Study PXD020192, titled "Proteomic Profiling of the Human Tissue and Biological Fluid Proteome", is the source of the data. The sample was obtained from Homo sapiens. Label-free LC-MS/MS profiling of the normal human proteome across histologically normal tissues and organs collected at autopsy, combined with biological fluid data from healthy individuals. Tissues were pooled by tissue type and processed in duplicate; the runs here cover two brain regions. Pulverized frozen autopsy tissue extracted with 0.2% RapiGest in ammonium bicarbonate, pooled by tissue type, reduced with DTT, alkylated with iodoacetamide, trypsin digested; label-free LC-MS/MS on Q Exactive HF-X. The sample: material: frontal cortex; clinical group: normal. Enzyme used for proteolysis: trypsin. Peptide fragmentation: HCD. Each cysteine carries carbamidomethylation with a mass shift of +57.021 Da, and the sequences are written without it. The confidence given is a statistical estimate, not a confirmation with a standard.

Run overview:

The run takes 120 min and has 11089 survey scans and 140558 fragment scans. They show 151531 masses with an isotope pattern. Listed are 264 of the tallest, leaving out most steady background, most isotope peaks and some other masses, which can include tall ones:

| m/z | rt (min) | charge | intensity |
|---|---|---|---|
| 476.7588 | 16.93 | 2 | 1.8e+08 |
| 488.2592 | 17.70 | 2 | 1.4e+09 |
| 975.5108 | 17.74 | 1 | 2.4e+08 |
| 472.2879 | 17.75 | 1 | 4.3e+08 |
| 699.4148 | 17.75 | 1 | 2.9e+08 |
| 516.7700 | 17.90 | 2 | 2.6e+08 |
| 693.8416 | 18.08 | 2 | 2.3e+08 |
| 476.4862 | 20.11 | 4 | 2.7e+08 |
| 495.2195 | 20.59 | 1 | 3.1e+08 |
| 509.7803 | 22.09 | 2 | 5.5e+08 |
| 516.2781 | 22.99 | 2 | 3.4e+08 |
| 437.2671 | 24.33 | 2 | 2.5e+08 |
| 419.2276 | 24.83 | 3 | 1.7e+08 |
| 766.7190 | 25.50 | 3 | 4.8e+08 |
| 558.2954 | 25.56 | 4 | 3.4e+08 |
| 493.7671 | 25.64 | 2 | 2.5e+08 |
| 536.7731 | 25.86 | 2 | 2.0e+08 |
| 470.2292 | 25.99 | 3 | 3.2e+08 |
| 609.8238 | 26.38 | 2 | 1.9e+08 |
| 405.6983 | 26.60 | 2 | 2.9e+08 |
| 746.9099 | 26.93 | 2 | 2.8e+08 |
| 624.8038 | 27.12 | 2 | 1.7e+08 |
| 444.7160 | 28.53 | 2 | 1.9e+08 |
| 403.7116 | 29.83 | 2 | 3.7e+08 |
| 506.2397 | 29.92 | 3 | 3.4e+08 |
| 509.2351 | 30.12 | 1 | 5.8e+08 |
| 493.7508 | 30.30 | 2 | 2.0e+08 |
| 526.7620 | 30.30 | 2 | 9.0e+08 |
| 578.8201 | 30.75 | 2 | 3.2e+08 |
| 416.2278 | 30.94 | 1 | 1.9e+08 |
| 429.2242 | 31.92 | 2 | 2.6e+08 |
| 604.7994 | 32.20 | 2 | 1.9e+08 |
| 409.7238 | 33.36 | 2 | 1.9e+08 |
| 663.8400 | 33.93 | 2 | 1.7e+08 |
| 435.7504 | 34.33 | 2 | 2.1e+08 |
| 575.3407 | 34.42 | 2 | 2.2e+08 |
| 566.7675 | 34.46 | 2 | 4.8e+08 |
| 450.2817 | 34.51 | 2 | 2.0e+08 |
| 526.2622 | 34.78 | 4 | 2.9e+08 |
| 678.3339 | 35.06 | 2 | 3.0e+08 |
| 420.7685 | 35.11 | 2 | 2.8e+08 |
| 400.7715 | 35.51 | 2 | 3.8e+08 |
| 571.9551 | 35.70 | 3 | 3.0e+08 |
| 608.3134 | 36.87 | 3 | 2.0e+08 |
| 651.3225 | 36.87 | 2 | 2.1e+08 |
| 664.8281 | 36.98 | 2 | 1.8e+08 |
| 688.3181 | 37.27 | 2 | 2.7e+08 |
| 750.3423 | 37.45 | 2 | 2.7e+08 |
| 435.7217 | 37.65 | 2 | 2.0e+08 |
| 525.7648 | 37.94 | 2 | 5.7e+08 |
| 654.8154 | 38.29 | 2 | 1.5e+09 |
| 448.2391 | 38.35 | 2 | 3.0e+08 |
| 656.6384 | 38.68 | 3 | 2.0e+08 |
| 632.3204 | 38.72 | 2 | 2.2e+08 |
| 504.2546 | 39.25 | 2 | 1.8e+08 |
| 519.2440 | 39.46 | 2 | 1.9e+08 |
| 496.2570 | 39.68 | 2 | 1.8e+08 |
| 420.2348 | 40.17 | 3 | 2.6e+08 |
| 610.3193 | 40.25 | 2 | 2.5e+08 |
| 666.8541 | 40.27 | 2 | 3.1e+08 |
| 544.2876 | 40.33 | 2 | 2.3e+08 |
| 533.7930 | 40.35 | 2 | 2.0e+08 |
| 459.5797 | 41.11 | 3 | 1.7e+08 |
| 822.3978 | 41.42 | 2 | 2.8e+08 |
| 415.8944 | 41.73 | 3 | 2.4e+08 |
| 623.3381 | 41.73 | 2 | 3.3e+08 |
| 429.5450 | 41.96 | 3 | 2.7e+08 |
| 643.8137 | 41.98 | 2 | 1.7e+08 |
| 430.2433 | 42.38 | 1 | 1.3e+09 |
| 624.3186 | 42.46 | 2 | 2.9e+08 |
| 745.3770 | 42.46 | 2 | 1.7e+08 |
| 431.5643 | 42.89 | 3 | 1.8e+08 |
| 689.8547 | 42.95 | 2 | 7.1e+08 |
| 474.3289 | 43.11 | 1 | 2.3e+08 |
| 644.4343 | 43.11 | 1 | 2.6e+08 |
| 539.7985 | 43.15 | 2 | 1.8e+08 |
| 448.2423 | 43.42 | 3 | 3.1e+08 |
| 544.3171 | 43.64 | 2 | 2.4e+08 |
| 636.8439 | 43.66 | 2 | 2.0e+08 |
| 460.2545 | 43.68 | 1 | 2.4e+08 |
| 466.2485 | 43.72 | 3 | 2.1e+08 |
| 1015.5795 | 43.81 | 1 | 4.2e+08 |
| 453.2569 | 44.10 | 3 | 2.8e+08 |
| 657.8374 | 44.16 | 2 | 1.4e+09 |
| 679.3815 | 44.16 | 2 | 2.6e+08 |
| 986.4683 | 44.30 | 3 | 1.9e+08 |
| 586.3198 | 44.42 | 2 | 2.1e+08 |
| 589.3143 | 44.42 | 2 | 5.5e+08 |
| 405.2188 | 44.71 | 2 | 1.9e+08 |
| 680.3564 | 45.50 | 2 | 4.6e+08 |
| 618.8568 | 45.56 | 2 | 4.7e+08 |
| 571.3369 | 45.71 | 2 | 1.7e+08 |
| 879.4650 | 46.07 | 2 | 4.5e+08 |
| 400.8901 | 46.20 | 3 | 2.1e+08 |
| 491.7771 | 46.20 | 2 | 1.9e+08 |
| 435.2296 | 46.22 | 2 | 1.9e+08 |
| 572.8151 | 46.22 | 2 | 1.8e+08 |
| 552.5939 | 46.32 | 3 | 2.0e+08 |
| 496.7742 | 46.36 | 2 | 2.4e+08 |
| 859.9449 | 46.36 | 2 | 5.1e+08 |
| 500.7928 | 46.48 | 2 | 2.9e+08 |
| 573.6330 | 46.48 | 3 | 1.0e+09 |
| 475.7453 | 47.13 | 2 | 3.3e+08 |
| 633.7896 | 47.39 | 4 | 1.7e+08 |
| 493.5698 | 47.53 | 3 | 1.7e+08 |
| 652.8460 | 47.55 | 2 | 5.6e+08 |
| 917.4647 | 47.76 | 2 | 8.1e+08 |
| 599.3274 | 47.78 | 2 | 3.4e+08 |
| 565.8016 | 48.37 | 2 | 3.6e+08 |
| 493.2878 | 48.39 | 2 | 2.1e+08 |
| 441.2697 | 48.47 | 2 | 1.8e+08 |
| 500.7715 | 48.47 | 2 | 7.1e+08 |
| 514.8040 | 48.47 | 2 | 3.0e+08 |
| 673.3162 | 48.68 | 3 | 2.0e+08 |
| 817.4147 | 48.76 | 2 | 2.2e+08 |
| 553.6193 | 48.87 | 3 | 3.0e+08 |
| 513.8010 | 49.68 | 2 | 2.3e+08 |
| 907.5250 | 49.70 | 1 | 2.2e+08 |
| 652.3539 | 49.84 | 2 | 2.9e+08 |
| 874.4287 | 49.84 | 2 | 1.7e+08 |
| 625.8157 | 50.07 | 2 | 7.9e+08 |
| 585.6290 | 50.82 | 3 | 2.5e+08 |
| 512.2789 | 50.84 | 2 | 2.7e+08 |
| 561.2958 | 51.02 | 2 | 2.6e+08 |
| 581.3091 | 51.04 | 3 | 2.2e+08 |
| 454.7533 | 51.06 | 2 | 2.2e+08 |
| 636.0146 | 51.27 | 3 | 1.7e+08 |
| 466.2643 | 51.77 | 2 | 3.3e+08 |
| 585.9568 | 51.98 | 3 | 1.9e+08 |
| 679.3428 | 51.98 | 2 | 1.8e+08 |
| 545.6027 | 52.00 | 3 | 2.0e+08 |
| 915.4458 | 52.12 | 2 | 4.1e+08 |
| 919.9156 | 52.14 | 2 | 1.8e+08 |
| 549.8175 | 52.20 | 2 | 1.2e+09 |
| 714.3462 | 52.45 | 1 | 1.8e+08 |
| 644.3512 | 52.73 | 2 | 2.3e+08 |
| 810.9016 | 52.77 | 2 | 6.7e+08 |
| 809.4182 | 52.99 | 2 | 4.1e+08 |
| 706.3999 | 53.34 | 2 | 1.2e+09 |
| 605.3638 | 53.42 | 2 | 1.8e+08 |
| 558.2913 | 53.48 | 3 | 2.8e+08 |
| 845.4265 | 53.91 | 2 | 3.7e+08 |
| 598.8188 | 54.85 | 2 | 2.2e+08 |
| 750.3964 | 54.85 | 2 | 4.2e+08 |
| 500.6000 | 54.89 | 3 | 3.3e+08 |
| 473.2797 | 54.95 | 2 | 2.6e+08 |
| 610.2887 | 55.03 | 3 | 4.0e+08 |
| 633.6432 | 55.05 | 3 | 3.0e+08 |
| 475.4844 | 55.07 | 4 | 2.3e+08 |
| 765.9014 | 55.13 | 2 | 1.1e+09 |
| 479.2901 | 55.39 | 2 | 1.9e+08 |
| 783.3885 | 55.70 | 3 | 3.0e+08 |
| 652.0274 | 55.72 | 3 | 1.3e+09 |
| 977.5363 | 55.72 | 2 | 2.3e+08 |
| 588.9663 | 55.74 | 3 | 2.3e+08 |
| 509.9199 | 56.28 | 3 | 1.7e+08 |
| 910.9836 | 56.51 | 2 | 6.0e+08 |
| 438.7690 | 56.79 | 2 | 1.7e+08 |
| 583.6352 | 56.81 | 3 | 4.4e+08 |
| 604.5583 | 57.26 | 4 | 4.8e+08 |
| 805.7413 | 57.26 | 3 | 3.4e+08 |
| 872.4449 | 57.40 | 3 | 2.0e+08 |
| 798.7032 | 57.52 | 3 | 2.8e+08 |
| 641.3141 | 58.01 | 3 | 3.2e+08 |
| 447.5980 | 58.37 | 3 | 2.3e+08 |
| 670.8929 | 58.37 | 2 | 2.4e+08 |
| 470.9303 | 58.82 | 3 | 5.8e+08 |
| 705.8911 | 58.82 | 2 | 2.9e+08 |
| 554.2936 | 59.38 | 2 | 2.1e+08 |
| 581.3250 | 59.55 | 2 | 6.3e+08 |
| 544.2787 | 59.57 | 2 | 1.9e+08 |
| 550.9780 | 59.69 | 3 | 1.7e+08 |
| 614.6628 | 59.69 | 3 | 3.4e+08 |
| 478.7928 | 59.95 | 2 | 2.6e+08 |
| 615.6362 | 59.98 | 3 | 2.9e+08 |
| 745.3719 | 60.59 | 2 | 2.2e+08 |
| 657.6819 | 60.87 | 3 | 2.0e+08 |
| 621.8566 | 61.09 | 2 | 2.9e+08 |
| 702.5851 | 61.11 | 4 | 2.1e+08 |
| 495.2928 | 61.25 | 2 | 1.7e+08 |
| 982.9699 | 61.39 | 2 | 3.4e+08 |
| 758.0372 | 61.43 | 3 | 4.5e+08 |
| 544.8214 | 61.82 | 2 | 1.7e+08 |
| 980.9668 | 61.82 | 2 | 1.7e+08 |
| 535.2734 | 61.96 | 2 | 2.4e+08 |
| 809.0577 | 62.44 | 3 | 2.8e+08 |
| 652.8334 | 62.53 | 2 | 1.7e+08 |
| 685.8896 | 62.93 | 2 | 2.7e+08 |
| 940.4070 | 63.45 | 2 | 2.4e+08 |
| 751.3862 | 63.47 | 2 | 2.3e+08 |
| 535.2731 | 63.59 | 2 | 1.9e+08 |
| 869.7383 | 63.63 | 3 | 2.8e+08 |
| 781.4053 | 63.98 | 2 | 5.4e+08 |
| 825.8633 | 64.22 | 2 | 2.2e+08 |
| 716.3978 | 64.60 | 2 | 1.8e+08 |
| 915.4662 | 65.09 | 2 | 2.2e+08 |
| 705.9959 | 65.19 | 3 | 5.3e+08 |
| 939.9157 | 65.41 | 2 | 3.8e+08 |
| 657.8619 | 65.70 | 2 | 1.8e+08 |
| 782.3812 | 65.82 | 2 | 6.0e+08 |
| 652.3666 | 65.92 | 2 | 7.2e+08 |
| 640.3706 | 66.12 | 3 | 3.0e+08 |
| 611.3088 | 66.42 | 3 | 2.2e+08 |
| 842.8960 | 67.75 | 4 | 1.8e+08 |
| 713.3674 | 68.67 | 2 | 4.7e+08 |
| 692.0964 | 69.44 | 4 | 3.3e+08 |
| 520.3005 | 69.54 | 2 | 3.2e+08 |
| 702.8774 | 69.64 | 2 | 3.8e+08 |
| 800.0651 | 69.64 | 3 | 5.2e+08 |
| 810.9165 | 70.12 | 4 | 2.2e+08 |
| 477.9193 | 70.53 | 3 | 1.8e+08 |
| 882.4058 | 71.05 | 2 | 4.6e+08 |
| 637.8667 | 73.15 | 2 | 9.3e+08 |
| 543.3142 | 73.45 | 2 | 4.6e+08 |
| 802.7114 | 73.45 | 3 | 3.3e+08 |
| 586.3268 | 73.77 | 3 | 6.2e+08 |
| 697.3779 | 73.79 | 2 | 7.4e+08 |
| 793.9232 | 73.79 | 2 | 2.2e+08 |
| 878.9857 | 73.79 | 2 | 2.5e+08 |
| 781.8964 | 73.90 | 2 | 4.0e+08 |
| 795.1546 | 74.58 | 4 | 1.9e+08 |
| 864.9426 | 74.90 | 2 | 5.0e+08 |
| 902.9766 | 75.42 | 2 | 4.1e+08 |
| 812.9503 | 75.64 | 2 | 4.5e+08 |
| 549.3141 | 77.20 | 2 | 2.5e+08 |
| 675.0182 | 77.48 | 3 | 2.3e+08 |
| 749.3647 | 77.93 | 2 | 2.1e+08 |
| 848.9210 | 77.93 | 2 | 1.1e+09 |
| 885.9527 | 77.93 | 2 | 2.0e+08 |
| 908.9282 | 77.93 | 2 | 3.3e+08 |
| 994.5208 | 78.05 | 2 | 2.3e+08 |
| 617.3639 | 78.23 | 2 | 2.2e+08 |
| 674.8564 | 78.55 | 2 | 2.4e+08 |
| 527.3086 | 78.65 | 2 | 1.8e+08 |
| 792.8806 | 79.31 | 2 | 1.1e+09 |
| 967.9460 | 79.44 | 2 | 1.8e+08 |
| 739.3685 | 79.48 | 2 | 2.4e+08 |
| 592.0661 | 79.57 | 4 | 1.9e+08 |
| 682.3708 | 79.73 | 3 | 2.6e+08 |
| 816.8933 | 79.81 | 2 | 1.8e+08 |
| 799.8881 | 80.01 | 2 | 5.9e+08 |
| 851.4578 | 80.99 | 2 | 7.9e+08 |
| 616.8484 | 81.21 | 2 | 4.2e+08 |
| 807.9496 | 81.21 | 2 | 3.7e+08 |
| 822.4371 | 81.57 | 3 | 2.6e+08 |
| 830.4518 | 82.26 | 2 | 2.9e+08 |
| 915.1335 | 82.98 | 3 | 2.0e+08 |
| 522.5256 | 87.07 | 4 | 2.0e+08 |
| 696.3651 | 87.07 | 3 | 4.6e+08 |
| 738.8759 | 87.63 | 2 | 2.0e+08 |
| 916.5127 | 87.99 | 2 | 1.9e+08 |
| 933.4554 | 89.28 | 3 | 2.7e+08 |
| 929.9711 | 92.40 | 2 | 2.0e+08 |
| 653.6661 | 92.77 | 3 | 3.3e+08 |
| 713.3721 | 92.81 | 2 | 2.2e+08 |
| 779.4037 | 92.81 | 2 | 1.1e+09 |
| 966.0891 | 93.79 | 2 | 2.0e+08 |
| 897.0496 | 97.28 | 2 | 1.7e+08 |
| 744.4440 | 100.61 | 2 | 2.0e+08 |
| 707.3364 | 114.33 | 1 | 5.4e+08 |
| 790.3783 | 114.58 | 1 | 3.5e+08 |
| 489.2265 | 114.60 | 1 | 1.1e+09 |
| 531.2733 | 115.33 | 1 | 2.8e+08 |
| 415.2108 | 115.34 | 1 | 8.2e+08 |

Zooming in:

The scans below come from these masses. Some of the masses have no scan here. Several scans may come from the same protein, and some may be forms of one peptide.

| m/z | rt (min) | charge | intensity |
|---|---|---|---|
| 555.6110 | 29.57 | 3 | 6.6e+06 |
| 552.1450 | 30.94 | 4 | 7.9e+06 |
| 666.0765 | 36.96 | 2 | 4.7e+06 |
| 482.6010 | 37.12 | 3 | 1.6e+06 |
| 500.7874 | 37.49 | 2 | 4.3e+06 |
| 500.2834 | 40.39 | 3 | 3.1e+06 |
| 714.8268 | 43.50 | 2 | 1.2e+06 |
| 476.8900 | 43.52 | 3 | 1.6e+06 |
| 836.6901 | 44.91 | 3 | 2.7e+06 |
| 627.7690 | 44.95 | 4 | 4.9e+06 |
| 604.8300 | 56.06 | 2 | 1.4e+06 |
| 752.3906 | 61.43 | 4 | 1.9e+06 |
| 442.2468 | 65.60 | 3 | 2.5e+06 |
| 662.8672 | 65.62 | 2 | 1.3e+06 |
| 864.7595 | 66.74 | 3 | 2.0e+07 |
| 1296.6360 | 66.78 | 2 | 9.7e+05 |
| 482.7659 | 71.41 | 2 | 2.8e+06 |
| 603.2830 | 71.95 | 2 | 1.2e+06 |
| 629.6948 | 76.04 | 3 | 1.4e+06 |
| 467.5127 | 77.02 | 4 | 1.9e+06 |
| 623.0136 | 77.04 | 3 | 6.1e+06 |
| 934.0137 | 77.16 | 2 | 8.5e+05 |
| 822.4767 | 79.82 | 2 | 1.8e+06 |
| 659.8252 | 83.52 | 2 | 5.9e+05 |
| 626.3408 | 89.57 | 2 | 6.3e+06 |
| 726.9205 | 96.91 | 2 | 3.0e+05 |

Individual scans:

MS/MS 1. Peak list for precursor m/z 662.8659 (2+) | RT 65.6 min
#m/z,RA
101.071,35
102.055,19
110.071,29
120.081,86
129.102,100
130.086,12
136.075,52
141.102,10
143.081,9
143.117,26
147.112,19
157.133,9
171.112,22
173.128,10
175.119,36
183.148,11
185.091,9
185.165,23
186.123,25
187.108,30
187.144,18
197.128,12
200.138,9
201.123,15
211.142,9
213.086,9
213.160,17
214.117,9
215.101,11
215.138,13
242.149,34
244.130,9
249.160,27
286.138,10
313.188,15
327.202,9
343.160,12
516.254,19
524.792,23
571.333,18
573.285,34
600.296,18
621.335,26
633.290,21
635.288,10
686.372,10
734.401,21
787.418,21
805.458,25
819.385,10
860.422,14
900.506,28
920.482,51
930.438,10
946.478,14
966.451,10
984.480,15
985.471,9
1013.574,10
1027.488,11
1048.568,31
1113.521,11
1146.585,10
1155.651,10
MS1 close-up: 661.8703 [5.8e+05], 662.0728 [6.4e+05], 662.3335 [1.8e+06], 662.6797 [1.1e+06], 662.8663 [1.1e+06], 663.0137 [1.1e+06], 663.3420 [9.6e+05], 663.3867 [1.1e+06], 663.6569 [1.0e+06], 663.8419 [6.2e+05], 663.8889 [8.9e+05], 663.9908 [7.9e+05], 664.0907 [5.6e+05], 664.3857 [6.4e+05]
Peptide call: YLKDAIGEFIR (prob. 0.99)
Protein: Ras/Rap GTPase-activating protein SynGAP (SYNGAP1, Q96PV0)
Fragment matches:
- immonium F, 120.081
- immonium Y, 136.075
- y8, 920.482
- y1, 175.119
- y9, 1048.568
- a2, 249.160
- y5, 621.335
- y7, 805.458
- y9++, 524.792
- immonium E, 102.055
Further peaks fit a co-eluting peptide: AVAALLTIPEAEK, 2+, precursor 663.39. Ions: y1 147.112, b2 171.112, b3 242.149, b4 313.188, y5 573.285, y6 686.372, y7 787.418, y8 900.506

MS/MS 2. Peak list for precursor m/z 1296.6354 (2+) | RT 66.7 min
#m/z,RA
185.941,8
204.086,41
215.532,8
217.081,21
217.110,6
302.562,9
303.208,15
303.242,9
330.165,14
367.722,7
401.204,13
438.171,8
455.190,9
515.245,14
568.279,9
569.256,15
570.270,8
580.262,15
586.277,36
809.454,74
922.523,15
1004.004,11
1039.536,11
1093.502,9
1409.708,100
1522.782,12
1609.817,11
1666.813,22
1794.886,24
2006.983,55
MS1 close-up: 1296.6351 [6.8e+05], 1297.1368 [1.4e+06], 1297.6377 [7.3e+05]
Peptide call: SEIANAPDGAGSLPCTELPHDLSLK (prob. 0.90)
Protein: Reticulon-4 (RTN4, Q9NQC3)
Fragment matches:
- y12, 1409.708
- y7, 809.454
- y19, 2006.983
- b6, 586.277
- y17, 1794.886
- b2, 217.081
- b6-NH3, 569.256
- y8, 922.523
- b5, 515.245
- b3, 330.165
- b4, 401.204
- y13, 1522.782
- y14, 1609.817
- y19++, 1004.004
- b6-H2O, 568.279

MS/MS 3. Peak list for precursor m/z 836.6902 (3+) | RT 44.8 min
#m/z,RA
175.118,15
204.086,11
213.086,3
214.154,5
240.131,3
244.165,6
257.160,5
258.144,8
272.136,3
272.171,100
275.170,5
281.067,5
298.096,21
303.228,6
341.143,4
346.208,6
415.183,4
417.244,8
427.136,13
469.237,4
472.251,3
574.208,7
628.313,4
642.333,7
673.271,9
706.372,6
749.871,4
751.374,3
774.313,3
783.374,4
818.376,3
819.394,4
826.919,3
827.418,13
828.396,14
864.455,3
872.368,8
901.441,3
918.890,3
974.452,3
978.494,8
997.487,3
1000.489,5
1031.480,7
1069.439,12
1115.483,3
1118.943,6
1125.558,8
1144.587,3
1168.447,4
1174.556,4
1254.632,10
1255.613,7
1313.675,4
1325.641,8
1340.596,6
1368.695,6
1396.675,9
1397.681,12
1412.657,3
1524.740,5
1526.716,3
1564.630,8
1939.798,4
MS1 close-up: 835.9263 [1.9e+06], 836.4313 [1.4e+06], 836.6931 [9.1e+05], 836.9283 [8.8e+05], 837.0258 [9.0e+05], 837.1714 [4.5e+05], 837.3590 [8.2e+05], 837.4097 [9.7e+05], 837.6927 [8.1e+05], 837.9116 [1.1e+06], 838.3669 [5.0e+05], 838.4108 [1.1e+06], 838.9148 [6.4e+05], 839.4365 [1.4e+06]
Peptide call: CHEFVTFSCPGADKGPDTDDPR (prob. 0.99)
Protein: Protein kinase C alpha type (PRKCA, P17252)
Fragment matches:
- y2, 272.171
- b2, 298.096
- y1, 175.118
- b3, 427.136
- b5, 673.271
- y8, 872.368
- b4, 574.208
- b20++, 1118.943
- y13, 1340.596
- b9, 1168.447
- int(PGADK), 469.237
- int(PGAD), 341.143
- y10, 1115.483
- int(PD), 213.086
- b6, 774.313
Further peaks fit a co-eluting peptide: AATSRYTLNFEAAQK, 2+, precursor 835.93. Ions: y2 275.170, y3 346.208, y4 417.244, b8 864.455, b9 978.494, b10 1125.558, b12 1325.641, b13 1396.675, b14 1524.740

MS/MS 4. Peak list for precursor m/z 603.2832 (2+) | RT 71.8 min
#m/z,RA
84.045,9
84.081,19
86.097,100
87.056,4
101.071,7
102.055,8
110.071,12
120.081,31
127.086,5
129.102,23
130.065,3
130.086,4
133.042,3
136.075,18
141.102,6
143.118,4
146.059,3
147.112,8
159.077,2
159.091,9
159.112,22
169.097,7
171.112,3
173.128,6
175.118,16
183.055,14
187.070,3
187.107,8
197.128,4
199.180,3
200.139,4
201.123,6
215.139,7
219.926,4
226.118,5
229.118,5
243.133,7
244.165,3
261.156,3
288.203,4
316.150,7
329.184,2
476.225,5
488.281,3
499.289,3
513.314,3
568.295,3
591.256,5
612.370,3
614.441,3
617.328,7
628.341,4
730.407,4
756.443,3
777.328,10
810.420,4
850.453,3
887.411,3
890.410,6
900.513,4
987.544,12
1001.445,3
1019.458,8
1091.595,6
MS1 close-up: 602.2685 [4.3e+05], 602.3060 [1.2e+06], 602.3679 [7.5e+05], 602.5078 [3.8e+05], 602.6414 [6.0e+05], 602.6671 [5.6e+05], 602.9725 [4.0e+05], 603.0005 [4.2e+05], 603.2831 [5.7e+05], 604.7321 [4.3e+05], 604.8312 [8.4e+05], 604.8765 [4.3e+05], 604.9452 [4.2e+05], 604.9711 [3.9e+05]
Peptide call: SVEIWDWDR (prob. 0.99)
Protein: Protein kinase C alpha type (PRKCA, P17252)
Fragment matches:
- immonium L/I, 86.097
- a2, 159.112
- y1, 175.118
- y5, 777.328
- immonium W, 159.091
- immonium E-H2O, 84.045
- b2, 187.107
- immonium E, 102.055
- y7, 1019.458
- b2-H2O, 169.097
- b3, 316.150
- y6, 890.410
- y3, 476.225
- y4, 591.256
- y7-H2O, 1001.445

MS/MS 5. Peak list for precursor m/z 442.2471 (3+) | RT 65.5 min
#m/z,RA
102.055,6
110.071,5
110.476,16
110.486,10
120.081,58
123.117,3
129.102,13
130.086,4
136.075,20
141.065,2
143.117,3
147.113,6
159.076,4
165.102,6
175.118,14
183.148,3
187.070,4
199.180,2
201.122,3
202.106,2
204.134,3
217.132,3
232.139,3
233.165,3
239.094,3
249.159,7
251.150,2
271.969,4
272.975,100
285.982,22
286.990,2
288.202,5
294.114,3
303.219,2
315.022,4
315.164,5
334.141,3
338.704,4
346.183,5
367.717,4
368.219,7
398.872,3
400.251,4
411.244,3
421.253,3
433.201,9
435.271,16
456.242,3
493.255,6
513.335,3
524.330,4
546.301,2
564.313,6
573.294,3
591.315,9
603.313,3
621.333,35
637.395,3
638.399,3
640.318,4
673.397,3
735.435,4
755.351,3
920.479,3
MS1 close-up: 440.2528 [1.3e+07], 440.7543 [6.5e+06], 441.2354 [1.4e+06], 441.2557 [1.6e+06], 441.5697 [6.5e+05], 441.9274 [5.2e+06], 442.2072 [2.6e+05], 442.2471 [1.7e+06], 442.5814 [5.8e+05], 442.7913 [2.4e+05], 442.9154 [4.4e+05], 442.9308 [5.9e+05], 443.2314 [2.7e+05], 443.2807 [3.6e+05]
The same neutral mass as scan 1, at another charge and at about the same time. The peaks in common include scan 1's y1, y5 and y8.
Peptide call: YLKDAIGEFIR (prob. 0.99)
Protein: Ras/Rap GTPase-activating protein SynGAP (SYNGAP1, Q96PV0)
Fragment matches:
- immonium F, 120.081
- y5, 621.333
- immonium Y, 136.075
- y3, 435.271
- y1, 175.118
- b5, 591.315
- a2, 249.159
- immonium E, 102.055
- y4, 564.313
- int(KDA), 315.164
- y2, 288.202
- y6++, 367.717
- y8, 920.479
- int(GEF), 334.141
- y4-H2O, 546.301

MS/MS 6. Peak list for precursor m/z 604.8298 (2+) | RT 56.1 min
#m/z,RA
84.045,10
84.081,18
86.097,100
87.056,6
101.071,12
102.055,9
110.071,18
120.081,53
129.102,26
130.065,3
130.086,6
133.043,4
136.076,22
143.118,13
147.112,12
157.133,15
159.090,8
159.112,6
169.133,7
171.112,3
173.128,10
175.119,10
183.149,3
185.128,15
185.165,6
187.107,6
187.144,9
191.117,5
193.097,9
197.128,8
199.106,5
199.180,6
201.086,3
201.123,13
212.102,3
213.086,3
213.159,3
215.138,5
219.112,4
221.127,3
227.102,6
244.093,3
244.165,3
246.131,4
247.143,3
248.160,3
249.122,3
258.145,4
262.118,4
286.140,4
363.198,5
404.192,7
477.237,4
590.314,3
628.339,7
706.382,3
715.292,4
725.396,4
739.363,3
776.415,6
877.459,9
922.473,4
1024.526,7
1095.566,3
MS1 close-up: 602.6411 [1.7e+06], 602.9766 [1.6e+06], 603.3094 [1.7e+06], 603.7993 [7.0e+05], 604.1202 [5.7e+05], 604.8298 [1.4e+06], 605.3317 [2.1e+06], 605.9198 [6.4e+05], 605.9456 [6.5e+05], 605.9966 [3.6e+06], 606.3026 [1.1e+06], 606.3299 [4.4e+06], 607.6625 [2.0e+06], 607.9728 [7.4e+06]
Peptide call: LAFTSVDLTNK (prob. 0.90)
Protein: Acyl-coenzyme A thioesterase 13 (ACOT13, Q9NPJ3)
Fragment matches:
- immonium L/I, 86.097
- immonium F, 120.081
- y1-H2O, 129.102
- immonium K-NH3, 84.081
- a2, 157.133
- b2, 185.128
- y1, 147.112
- y8, 877.459
- y9, 1024.526
- y1-NH3, 130.086
- immonium N, 87.056
- y7, 776.415
- y5, 590.314
- y10, 1095.566

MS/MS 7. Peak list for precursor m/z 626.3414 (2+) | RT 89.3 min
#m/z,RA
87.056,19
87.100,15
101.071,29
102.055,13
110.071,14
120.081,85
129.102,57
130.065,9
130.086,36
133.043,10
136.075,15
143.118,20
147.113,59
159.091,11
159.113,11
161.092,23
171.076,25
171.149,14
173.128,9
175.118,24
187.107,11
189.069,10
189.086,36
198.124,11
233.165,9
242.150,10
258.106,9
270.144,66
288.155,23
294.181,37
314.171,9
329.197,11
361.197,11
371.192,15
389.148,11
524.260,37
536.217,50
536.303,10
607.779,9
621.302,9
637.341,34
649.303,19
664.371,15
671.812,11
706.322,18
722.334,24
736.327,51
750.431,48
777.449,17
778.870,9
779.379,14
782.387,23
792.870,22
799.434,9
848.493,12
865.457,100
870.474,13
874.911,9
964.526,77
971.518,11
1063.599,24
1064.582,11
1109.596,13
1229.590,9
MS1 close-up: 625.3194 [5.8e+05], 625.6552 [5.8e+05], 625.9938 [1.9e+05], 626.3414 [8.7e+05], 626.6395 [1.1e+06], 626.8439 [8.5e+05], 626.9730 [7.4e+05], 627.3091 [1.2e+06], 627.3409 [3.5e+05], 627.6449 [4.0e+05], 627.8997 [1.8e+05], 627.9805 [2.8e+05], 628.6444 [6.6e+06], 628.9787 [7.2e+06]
Peptide call: TSVVDLLYWR (prob. 0.99)
Protein: Reticulon-4 (RTN4, Q9NQC3)
Fragment matches:
- y6, 865.457
- y7, 964.526
- b3-H2O, 270.144
- y5, 750.431
- y3, 524.260
- b2, 189.086
- y4, 637.341
- b2-H2O, 171.076
- y8, 1063.599
- y1, 175.118
- a2, 161.092
- b3, 288.155
- immonium Y, 136.075
- immonium W, 159.091
- y2, 361.197
- int(VVD), 314.171

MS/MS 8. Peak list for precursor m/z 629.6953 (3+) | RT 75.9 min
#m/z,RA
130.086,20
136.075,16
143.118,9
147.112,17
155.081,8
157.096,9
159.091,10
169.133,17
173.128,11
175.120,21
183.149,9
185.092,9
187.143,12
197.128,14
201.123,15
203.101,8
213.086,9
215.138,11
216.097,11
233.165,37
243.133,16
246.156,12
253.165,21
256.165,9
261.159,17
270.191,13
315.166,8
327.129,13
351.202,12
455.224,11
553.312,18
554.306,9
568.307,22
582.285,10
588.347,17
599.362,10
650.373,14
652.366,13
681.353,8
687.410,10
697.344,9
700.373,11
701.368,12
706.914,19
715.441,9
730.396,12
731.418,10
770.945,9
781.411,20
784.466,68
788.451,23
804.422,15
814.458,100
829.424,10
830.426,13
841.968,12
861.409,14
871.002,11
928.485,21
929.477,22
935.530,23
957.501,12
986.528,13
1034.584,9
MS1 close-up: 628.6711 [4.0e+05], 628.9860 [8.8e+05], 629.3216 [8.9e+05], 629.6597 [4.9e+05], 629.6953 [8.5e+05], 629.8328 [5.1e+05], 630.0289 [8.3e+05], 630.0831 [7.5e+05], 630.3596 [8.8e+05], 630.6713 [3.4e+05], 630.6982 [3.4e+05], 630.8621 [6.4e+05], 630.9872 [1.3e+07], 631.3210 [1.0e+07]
Peptide call: DKAGYVGLVTVPVATLAGR (prob. 0.90)
Protein: Ras/Rap GTPase-activating protein SynGAP (SYNGAP1, Q96PV0)
Fragment matches:
- y8, 784.466
- y1, 175.120
- y6, 588.347
- immonium Y, 136.075
- b8, 804.422
- b13++, 650.373
- b10-H2O, 986.528
- y7, 687.410
- b3, 315.166

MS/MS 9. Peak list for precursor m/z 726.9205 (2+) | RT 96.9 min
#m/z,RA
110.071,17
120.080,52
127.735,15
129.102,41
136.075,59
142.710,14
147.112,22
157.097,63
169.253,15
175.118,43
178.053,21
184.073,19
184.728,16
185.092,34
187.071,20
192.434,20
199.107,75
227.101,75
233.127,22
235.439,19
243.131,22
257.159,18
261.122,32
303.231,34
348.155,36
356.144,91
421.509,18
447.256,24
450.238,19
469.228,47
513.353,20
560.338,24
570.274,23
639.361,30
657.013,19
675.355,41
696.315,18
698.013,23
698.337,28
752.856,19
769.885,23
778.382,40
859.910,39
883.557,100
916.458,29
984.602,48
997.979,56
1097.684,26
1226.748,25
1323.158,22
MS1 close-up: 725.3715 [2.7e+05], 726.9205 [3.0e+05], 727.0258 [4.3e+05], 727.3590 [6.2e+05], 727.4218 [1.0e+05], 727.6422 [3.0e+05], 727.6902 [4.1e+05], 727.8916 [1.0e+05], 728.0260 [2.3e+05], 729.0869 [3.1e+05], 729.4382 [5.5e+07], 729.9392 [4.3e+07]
Peptide call: PEELTPLILATQK (prob. 0.99)
Protein: Electron transfer flavoprotein subunit alpha, mitochondrial (ETFA, P13804)
Fragment matches:
- y8, 883.557
- b3, 356.144
- a2, 199.107
- b2, 227.101
- y9, 984.602
- b4, 469.228
- y1-H2O, 129.102
- y10, 1097.684
- y5, 560.338
- y4, 447.256
- b5, 570.274
- y1, 147.112
- y2-H2O, 257.159

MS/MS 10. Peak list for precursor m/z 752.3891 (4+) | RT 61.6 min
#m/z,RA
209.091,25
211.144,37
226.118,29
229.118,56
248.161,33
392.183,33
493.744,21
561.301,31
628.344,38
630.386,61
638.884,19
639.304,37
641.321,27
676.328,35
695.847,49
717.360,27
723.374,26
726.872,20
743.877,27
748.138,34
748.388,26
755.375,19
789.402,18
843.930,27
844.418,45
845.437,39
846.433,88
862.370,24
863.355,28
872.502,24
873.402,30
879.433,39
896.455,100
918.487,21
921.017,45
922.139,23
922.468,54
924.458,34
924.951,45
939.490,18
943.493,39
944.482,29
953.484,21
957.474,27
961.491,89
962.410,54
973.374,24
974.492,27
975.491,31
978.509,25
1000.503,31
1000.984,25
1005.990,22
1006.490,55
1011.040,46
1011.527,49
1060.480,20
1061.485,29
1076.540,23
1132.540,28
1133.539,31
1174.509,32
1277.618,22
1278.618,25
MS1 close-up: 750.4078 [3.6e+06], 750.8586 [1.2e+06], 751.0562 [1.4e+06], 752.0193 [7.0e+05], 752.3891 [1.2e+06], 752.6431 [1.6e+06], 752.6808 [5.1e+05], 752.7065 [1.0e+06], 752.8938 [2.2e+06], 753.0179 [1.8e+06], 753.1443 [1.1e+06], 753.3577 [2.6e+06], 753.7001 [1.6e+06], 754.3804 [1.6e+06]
Peptide call: NKDEEEKLVSN[+0.9840]NILHNQQELPTALTK (prob. 0.30); or NKDEEEKLVSNN[+0.9840]ILHNQQELPTALTK (prob. 0.25); or NKDEEEKLVSNNILHN[+0.9840]QQELPTALTK (prob. 0.20); or NKDEEEKLVSNNILHNQQ[+0.9840]ELPTALTK (prob. 0.05)
Positional isomers that this scan does not fully resolve.
Protein: Reticulon-4 (RTN4, Q9NQC3), if the peptide is right
Fragment matches under the best match:
- y17++, 961.491
- y6, 630.386
- y24+++ M+1, 922.468
- y18++, 1011.040
- precursor-NH3++++, 748.138
- y2, 248.161
- b7, 873.402
- b2-NH3, 226.118
- b19++, 1132.540
- precursor-NH3++++ M+1, 748.388
- y8, 872.502
- y24+++, 922.139
- b8++, 493.744
- b19+++, 755.375

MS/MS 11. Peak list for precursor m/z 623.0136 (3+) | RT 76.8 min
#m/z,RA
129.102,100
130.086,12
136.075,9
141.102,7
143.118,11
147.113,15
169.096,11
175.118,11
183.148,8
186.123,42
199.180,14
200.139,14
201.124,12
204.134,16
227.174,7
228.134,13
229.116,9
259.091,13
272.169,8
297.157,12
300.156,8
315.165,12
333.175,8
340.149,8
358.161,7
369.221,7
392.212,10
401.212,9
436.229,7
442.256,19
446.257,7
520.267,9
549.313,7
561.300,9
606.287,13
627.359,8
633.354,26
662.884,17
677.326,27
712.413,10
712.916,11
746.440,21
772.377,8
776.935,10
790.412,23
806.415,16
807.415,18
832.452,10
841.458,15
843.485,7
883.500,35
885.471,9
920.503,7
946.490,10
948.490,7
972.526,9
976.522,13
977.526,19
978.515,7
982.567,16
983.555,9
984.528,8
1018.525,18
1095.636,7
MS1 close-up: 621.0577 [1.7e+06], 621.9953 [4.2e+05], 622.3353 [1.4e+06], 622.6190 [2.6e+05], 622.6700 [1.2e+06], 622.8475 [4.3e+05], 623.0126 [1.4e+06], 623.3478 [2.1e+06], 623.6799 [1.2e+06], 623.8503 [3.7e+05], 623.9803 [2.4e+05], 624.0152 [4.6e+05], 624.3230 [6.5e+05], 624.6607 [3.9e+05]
Peptide call: GKEEVASALVHILQSTGK (prob. 0.99)
Protein: Ras/Rap GTPase-activating protein SynGAP (SYNGAP1, Q96PV0)
Fragment matches:
- y1-H2O, 129.102
- b2, 186.123
- y8, 883.500
- y6, 633.354
- y7, 746.440
- y8++, 442.256
- y13++, 662.884
- y9, 982.567
- y2, 204.134
- y1, 147.113
- y16++, 841.458
- int(IL-CO), 199.180
- int(EE), 259.091
- int(EV-CO), 201.124
- b3, 315.165
- y1-NH3, 130.086
- b3-H2O, 297.157
- b2-NH3, 169.096
- y14++ M+1, 712.916
- y4, 392.212
- y14++, 712.413
- y15++, 776.935
- b16++, 832.452
- y5, 520.267
- int(EV), 229.116
- b9, 885.471
- b11++, 561.300
- b10, 984.528
- y12++, 627.359
- b8, 772.377
- int(EEV-H2O), 340.149
- int(EVA), 300.156
- y10, 1095.636
- int(EEV), 358.161
- int(IL), 227.174

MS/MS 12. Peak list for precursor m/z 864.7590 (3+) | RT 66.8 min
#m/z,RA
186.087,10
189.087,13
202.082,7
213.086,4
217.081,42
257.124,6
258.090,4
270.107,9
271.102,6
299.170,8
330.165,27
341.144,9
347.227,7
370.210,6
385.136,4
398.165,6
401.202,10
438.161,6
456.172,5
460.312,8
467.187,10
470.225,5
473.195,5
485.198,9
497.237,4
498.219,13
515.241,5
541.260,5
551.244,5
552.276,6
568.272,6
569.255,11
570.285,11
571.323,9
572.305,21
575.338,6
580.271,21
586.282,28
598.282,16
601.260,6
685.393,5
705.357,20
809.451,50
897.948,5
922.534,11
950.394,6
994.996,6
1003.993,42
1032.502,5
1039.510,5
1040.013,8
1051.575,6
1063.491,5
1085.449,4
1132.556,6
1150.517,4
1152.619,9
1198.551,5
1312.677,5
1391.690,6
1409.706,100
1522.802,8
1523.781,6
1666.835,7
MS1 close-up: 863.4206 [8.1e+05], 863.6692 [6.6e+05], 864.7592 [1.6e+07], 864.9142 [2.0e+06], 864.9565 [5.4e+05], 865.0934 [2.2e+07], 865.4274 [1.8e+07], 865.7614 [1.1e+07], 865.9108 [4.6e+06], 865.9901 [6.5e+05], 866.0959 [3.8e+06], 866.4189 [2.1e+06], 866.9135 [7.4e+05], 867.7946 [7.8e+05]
The same neutral mass as scan 2, in a different charge state and at about the same time. Recurring here: scan 2's b4, b5, b6, y7, y8, y12, y13 and y19++.
Peptide call: SEIANAPDGAGSLPCTELPHDLSLK (prob. 0.99)
Protein: Reticulon-4 (RTN4, Q9NQC3)
Fragment matches:
- y12, 1409.706
- y7, 809.451
- b2, 217.081
- y19++, 1003.993
- b6, 586.282
- b3, 330.165
- y12++, 705.357
- a2, 189.087
- b5-NH3, 498.219
- y8, 922.534
- b6-NH3, 569.255
- int(AN), 186.087
- b4, 401.202
- y10, 1152.619
- int(PDGAGS), 485.198
- int(APDG), 341.144
- int(PDG), 270.107
- y13, 1522.802
- y20++ M+1, 1040.013
- y4, 460.312
- int(IAN), 299.170
- y15, 1666.835
- y3, 347.227
- b6-H2O, 568.272
- int(ANA), 257.124
- int(PCTEL), 601.260
- int(NAPD), 398.165
- y9, 1051.575
- int(IANA), 370.210
- y5, 575.338
- y19-H2O++, 994.996
- y12-H2O, 1391.690
- y20++, 1039.510
- y17++, 897.948
- b5, 515.241
- b5-H2O, 497.237
- int(PC), 258.090
- int(PD), 213.086

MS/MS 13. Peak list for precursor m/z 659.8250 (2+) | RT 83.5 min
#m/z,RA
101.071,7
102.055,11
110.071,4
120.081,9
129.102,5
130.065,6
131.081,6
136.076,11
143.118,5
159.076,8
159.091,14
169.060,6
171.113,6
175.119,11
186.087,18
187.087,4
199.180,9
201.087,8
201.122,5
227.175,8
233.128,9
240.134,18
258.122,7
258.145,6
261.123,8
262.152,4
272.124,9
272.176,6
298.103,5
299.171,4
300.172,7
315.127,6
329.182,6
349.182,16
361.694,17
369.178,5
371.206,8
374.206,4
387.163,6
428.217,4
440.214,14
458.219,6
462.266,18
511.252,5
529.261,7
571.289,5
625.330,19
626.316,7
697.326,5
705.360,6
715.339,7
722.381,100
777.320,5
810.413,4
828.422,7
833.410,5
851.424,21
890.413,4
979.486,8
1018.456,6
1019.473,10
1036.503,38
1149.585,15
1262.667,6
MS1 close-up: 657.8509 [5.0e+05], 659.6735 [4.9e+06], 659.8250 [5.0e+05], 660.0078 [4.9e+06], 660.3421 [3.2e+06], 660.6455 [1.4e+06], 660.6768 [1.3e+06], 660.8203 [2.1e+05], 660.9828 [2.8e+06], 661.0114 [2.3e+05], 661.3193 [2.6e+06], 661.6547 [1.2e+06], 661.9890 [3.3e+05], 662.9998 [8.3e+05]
Compared with scan 4, this peptide measures about 113.08 Da heavier. Recurring here: scan 4's y1, y5, y6 and y7.
Peptide call: LSVEIWDWDR (prob. 0.90)
Protein: Protein kinase C alpha type (PRKCA, P17252)
Fragment matches:
- immonium W, 159.091
- immonium E, 102.055
- y1, 175.119
- y7, 1019.473
- y3-H2O, 458.219
- y5, 777.320
- b2, 201.122
- y6, 890.413

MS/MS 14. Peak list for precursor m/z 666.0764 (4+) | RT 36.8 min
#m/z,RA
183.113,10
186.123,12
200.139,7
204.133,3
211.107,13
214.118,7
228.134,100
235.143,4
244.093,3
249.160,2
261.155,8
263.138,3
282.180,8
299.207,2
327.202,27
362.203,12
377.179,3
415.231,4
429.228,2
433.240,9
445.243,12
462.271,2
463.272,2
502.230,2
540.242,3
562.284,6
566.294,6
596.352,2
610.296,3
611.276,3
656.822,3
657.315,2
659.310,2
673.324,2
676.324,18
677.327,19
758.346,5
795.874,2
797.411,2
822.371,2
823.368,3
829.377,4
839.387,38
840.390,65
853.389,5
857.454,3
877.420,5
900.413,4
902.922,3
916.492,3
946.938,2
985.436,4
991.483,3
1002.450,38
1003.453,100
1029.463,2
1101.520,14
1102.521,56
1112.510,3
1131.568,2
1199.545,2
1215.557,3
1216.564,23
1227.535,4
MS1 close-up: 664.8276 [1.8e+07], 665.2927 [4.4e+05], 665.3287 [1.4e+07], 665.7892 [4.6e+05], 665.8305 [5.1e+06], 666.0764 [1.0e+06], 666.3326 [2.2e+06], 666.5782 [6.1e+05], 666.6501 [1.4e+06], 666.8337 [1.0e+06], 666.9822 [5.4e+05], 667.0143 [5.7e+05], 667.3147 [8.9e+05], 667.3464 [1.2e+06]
Peptide call: no reliable match

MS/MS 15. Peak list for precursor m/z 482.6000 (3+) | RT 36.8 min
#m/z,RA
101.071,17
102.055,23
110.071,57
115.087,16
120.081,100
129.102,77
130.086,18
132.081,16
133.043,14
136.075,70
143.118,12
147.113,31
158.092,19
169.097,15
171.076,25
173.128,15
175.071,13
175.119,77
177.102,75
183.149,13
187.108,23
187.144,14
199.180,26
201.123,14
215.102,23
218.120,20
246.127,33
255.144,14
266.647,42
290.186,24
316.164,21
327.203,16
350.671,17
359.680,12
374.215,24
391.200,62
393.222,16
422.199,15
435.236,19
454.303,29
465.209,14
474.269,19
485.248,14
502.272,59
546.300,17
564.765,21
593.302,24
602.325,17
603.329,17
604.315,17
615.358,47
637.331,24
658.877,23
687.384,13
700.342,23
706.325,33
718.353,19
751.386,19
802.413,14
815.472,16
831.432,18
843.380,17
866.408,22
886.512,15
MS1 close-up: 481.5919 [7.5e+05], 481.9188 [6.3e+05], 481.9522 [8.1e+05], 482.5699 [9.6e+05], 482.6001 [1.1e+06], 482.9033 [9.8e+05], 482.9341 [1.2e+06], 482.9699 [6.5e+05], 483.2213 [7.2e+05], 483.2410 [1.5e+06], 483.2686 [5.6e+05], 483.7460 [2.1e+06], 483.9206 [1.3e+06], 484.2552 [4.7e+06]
Peptide call: ELQQLLQEAFAR (prob. 0.55)
Protein: Meiosis regulator and mRNA stability factor 1 (MARF1, Q9Y4F3), if the peptide is right
Fragment matches:
- immonium F, 120.081
- y1, 175.119
- y5, 593.302
- a1, 102.055
- y1-NH3, 158.092
- y8++, 474.269
- immonium Q, 101.071
- y10++, 602.325
- y3, 393.222

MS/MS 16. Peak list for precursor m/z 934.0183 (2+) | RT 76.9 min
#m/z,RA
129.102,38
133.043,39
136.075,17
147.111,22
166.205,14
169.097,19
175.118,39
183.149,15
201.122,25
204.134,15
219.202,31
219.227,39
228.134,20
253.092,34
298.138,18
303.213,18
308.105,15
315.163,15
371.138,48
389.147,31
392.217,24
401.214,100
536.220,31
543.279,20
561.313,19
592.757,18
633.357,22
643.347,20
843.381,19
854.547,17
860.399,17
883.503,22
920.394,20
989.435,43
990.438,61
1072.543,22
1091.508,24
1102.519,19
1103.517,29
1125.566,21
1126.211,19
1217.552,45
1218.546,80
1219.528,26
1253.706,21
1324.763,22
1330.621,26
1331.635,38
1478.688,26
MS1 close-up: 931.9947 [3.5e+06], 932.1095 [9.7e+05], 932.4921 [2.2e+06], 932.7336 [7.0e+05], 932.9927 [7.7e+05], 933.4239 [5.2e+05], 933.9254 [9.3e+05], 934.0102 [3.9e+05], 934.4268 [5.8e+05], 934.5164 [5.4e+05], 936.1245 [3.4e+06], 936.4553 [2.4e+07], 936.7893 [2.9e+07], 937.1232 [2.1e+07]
Same neutral mass as scan 11, in a different charge state and at about the same time. The peaks in common include scan 11's b3, y1, y2, y4, y6 and y8.
Peptide call: GKEEVASALVHILQSTGK (prob. 0.90)
Protein: Ras/Rap GTPase-activating protein SynGAP (SYNGAP1, Q96PV0)
Fragment matches:
- y1-H2O, 129.102
- y4, 392.217
- y8, 883.503
- y13, 1324.763
- y1, 147.111
- y6, 633.357
- y12, 1253.706
- b5, 543.279
- b2-NH3, 169.097
- b3-NH3, 298.138
- b3, 315.163
- y2, 204.134
Further peaks fit a co-eluting peptide: EVCFIDIACDEIPER, 2+, precursor 933.42. Ions: y1 175.118, b3 389.147, y3 401.214, b4 536.220, y8 989.435, y9 1102.519, y10 1217.552

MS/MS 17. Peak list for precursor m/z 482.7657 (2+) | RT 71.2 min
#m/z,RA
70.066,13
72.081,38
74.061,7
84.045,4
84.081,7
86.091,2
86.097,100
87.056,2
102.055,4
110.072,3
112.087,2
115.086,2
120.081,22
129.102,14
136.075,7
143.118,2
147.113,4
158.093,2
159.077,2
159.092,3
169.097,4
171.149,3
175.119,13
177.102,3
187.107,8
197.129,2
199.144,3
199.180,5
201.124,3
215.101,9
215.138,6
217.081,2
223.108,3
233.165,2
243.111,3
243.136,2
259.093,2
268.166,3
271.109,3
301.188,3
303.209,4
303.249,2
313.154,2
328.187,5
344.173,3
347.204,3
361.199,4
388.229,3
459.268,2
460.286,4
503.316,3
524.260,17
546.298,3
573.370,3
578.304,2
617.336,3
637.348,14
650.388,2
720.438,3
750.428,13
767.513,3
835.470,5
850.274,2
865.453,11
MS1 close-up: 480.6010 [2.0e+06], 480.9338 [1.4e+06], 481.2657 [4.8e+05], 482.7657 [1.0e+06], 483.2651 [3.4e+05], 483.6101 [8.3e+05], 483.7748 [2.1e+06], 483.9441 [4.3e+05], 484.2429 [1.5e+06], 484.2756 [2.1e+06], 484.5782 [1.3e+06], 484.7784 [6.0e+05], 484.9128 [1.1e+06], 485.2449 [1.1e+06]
Compared with scan 7, this peptide measures about 287.15 Da lighter. Shared peaks include scan 7's y1, y2, y3, y4, y5 and y6.
Peptide call: VDLLYWR (prob. 0.99)
Protein: Reticulon-4 (RTN4, Q9NQC3)
Fragment matches:
- immonium L/I, 86.097
- immonium V, 72.081
- y3, 524.260
- y4, 637.348
- y5, 750.428
- y1, 175.119
- y6, 865.453
- b2, 215.101
- a2, 187.107
- immonium Y, 136.075
- b3, 328.187
- y2, 361.199
- immonium W, 159.092
- y2-NH3, 344.173
- y1-NH3, 158.093
- immonium R-NH3, 112.087

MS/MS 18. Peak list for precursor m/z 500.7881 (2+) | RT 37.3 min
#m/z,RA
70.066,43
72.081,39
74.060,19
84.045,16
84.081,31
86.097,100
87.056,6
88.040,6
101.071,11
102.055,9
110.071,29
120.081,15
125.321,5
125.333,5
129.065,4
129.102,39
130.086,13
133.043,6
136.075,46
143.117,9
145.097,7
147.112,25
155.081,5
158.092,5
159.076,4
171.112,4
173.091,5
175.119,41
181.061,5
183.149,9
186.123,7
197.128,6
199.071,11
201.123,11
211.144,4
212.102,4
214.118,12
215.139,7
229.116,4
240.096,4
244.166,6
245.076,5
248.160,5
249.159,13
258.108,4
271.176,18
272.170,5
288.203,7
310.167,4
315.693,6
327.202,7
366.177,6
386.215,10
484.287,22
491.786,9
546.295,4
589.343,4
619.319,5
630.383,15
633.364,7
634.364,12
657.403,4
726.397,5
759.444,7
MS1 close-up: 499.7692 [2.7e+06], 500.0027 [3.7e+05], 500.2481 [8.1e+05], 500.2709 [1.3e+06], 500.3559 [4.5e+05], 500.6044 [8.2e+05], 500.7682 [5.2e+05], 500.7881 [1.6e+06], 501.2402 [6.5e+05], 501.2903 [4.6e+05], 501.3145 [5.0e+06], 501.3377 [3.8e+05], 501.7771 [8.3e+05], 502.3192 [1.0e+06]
Peptide call: QELPTALTK (prob. 0.50)
Protein: Reticulon-4 (RTN4, Q9NQC3), if the peptide is right
Fragment matches:
- immonium L/I, 86.097
- immonium P, 70.066
- y1-H2O, 129.102
- immonium K-NH3, 84.081
- y1, 147.112
- immonium T, 74.060
- immonium E-H2O, 84.045
- y6, 630.383
- y1-NH3, 130.086
- a1, 101.071
- immonium E, 102.055
- precursor-H2O++, 491.786
- y6++, 315.693
- y2, 248.160
- b2, 258.108
- b2-H2O, 240.096

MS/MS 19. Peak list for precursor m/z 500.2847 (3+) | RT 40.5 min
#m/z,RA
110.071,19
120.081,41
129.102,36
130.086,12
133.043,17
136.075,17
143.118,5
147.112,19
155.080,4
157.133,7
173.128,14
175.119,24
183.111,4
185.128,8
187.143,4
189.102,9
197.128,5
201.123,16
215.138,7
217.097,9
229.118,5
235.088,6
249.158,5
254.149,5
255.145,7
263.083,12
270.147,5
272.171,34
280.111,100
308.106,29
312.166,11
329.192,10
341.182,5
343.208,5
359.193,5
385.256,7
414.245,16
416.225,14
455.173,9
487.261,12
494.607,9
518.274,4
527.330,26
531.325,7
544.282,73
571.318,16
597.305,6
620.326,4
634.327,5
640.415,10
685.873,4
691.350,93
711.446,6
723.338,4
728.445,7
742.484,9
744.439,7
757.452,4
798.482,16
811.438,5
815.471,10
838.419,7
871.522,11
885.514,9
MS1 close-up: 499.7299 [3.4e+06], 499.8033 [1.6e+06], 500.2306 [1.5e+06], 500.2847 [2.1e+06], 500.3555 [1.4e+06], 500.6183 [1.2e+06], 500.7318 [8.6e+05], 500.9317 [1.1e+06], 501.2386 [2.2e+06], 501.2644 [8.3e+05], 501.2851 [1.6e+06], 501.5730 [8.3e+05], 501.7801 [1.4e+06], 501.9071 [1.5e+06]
Peptide call: KIREEIEHFGIK (prob. 0.90)
Protein: Septin-4 (SEPTIN4, O43236)
Fragment matches:
- immonium F, 120.081
- y1-H2O, 129.102
- b4, 527.330
- y1, 147.112
- immonium H, 110.071
- y1-NH3, 130.086
- precursor-NH3+++, 494.607
- b10++, 620.326
- y11++, 685.873
Further peaks fit a co-eluting peptide: LSSAIIAAPR, 2+, precursor 499.80. Ions: y1 175.119, b2 201.123, y2 272.171, y3 343.208, b4 359.193, y4 414.245, y6 640.415, y7 711.446, y8 798.482, y9 885.514

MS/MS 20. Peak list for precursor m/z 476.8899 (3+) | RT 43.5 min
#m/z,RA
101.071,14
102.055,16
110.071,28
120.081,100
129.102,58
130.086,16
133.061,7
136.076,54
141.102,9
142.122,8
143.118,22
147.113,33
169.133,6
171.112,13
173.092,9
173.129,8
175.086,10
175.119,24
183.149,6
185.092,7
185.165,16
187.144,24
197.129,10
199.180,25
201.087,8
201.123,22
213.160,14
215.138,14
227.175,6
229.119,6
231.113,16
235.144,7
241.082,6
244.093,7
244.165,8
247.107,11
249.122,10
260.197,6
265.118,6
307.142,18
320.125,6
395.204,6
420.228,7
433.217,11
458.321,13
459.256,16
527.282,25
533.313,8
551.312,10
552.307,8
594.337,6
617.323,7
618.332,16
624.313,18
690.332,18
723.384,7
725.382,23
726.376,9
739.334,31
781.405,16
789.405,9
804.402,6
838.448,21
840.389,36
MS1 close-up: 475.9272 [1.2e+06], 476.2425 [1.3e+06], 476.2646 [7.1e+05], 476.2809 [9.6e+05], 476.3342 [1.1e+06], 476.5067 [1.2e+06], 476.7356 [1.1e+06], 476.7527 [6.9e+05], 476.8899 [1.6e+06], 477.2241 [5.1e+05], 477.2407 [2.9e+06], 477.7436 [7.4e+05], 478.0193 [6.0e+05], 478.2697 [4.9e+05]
Peptide call: EFAEYVTNHYR (prob. 0.50); or DEQHQCSLGNLK (prob. 0.05)
More than one peptide fits the precursor and some of the fragments.
Protein: Ras/Rap GTPase-activating protein SynGAP (SYNGAP1, Q96PV0), if the peptide is right
Fragment matches under the best match:
- immonium F, 120.081
- immonium Y, 136.076
- b7, 840.389
- b6, 739.334
- immonium H, 110.071
- y1, 175.119
- y5, 690.332
- a1, 102.055
- a2, 249.122
- y6, 789.405
- y6++, 395.204

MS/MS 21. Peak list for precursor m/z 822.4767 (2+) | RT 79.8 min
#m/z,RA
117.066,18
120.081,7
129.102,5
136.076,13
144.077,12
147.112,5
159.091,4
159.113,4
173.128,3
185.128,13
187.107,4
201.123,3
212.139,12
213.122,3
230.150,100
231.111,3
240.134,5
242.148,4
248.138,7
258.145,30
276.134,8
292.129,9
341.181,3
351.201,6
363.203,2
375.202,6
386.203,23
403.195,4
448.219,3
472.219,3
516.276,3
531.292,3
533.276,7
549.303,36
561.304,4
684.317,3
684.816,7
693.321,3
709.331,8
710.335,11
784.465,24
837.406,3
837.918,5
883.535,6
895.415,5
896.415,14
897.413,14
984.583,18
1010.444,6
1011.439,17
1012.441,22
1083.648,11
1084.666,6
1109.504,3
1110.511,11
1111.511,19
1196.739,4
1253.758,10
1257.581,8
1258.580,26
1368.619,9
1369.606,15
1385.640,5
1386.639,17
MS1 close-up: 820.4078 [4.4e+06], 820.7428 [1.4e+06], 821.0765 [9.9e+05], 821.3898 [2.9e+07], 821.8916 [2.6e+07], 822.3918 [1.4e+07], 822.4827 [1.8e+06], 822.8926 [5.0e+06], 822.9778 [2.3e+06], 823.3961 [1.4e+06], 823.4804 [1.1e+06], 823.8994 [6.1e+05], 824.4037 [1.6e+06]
Peptide call: AGYVGLVTVPVATLAGR (prob. 0.90)
Protein: Ras/Rap GTPase-activating protein SynGAP (SYNGAP1, Q96PV0)
Fragment matches:
- y8, 784.465
- y10, 984.583
- immonium Y, 136.076
- y11, 1083.648
- y13, 1253.758
- b3, 292.129
- y9, 883.535
- b6, 561.304
- y12, 1196.739
- b5, 448.219

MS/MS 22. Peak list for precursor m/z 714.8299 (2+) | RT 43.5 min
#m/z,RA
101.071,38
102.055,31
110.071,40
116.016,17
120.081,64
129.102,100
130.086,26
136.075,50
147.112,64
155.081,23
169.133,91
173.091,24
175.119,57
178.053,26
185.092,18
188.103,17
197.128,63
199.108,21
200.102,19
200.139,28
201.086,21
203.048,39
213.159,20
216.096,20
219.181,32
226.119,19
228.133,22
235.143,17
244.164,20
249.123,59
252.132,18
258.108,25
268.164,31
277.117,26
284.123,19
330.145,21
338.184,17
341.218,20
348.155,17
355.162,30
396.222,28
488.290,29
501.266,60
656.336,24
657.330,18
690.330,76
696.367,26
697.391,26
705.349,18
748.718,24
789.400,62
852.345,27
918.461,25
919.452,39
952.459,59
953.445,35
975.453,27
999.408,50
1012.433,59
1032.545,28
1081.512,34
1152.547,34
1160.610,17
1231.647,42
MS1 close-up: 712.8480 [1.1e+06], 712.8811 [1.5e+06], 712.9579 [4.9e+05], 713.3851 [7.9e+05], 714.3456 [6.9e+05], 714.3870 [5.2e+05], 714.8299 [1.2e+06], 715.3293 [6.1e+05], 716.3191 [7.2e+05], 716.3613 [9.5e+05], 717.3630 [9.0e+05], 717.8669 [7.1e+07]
Peptide call: EFAEYVTNHYR (prob. 0.99)
Protein: Ras/Rap GTPase-activating protein SynGAP (SYNGAP1, Q96PV0)
Fragment matches:
- y5, 690.330
- immonium F, 120.081
- y6, 789.400
- a2, 249.123
- y7, 952.459
- y1, 175.119
- immonium Y, 136.075
- immonium H, 110.071
- y9, 1152.547
- y8, 1081.512
- a1, 102.055
- b2, 277.117
- b3-H2O, 330.145
- b3, 348.155
- y2, 338.184

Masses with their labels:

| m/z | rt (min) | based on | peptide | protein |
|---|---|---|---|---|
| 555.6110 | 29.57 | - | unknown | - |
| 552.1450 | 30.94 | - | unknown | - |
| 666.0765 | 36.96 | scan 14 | unknown | - |
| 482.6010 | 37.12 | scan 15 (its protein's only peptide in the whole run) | ELQQLLQEAFAR (uncertain) | MARF1, if the peptide is right (rests on one peptide) |
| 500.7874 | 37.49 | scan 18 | QELPTALTK (uncertain) | RTN4, if the peptide is right |
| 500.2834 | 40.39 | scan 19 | KIREEIEHFGIK | SEPTIN4 |
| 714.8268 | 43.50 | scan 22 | EFAEYVTNHYR | SYNGAP1 |
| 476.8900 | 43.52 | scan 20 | EFAEYVTNHYR (only a guess) | SYNGAP1, if the peptide is right |
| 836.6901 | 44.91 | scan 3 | CHEFVTFSCPGADKGPDTDDPR | PRKCA |
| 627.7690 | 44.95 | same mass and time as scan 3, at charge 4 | CHEFVTFSCPGADKGPDTDDPR | PRKCA |
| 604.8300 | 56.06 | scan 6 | LAFTSVDLTNK | ACOT13 |
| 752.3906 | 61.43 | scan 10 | NKDEEEKLVSN[+0.9840]NILHNQQELPTALTK (only a guess) | RTN4, if the peptide is right |
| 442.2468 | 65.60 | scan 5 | YLKDAIGEFIR | SYNGAP1 |
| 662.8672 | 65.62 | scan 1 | YLKDAIGEFIR | SYNGAP1 |
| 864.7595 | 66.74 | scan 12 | SEIANAPDGAGSLPCTELPHDLSLK | RTN4 |
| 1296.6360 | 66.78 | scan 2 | SEIANAPDGAGSLPCTELPHDLSLK | RTN4 |
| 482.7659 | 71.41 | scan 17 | VDLLYWR | RTN4 |
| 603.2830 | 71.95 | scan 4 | SVEIWDWDR | PRKCA |
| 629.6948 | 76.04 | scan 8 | DKAGYVGLVTVPVATLAGR | SYNGAP1 |
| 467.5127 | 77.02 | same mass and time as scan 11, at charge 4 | GKEEVASALVHILQSTGK | SYNGAP1 |
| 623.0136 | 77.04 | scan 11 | GKEEVASALVHILQSTGK | SYNGAP1 |
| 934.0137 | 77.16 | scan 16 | GKEEVASALVHILQSTGK | SYNGAP1 |
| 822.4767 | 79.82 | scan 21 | AGYVGLVTVPVATLAGR | SYNGAP1 |
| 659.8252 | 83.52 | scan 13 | LSVEIWDWDR | PRKCA |
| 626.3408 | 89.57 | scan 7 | TSVVDLLYWR | RTN4 |
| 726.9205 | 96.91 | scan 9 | PEELTPLILATQK | ETFA |

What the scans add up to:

- Scans 1, 5, 8, 11, 16, 21 and 22: 5 peptides of Ras/Rap GTPase-activating protein SynGAP (SYNGAP1, Q96PV0). These scans cover residues 338-356, 419-429, 443-460 and 505-515 of its 1343 residues. Scan 20 may belong here too.
- Scans 2, 7, 12 and 17: 3 peptides of Reticulon-4 (RTN4, Q9NQC3). These scans cover residues 898-922 and 1003-1012 of its 1192 residues. Scans 10 and 18 may belong here too.
- Scans 3, 4 and 13: 3 peptides of Protein kinase C alpha type (PRKCA, P17252). These scans cover residues 78-99 and 240-249 of its 672 residues.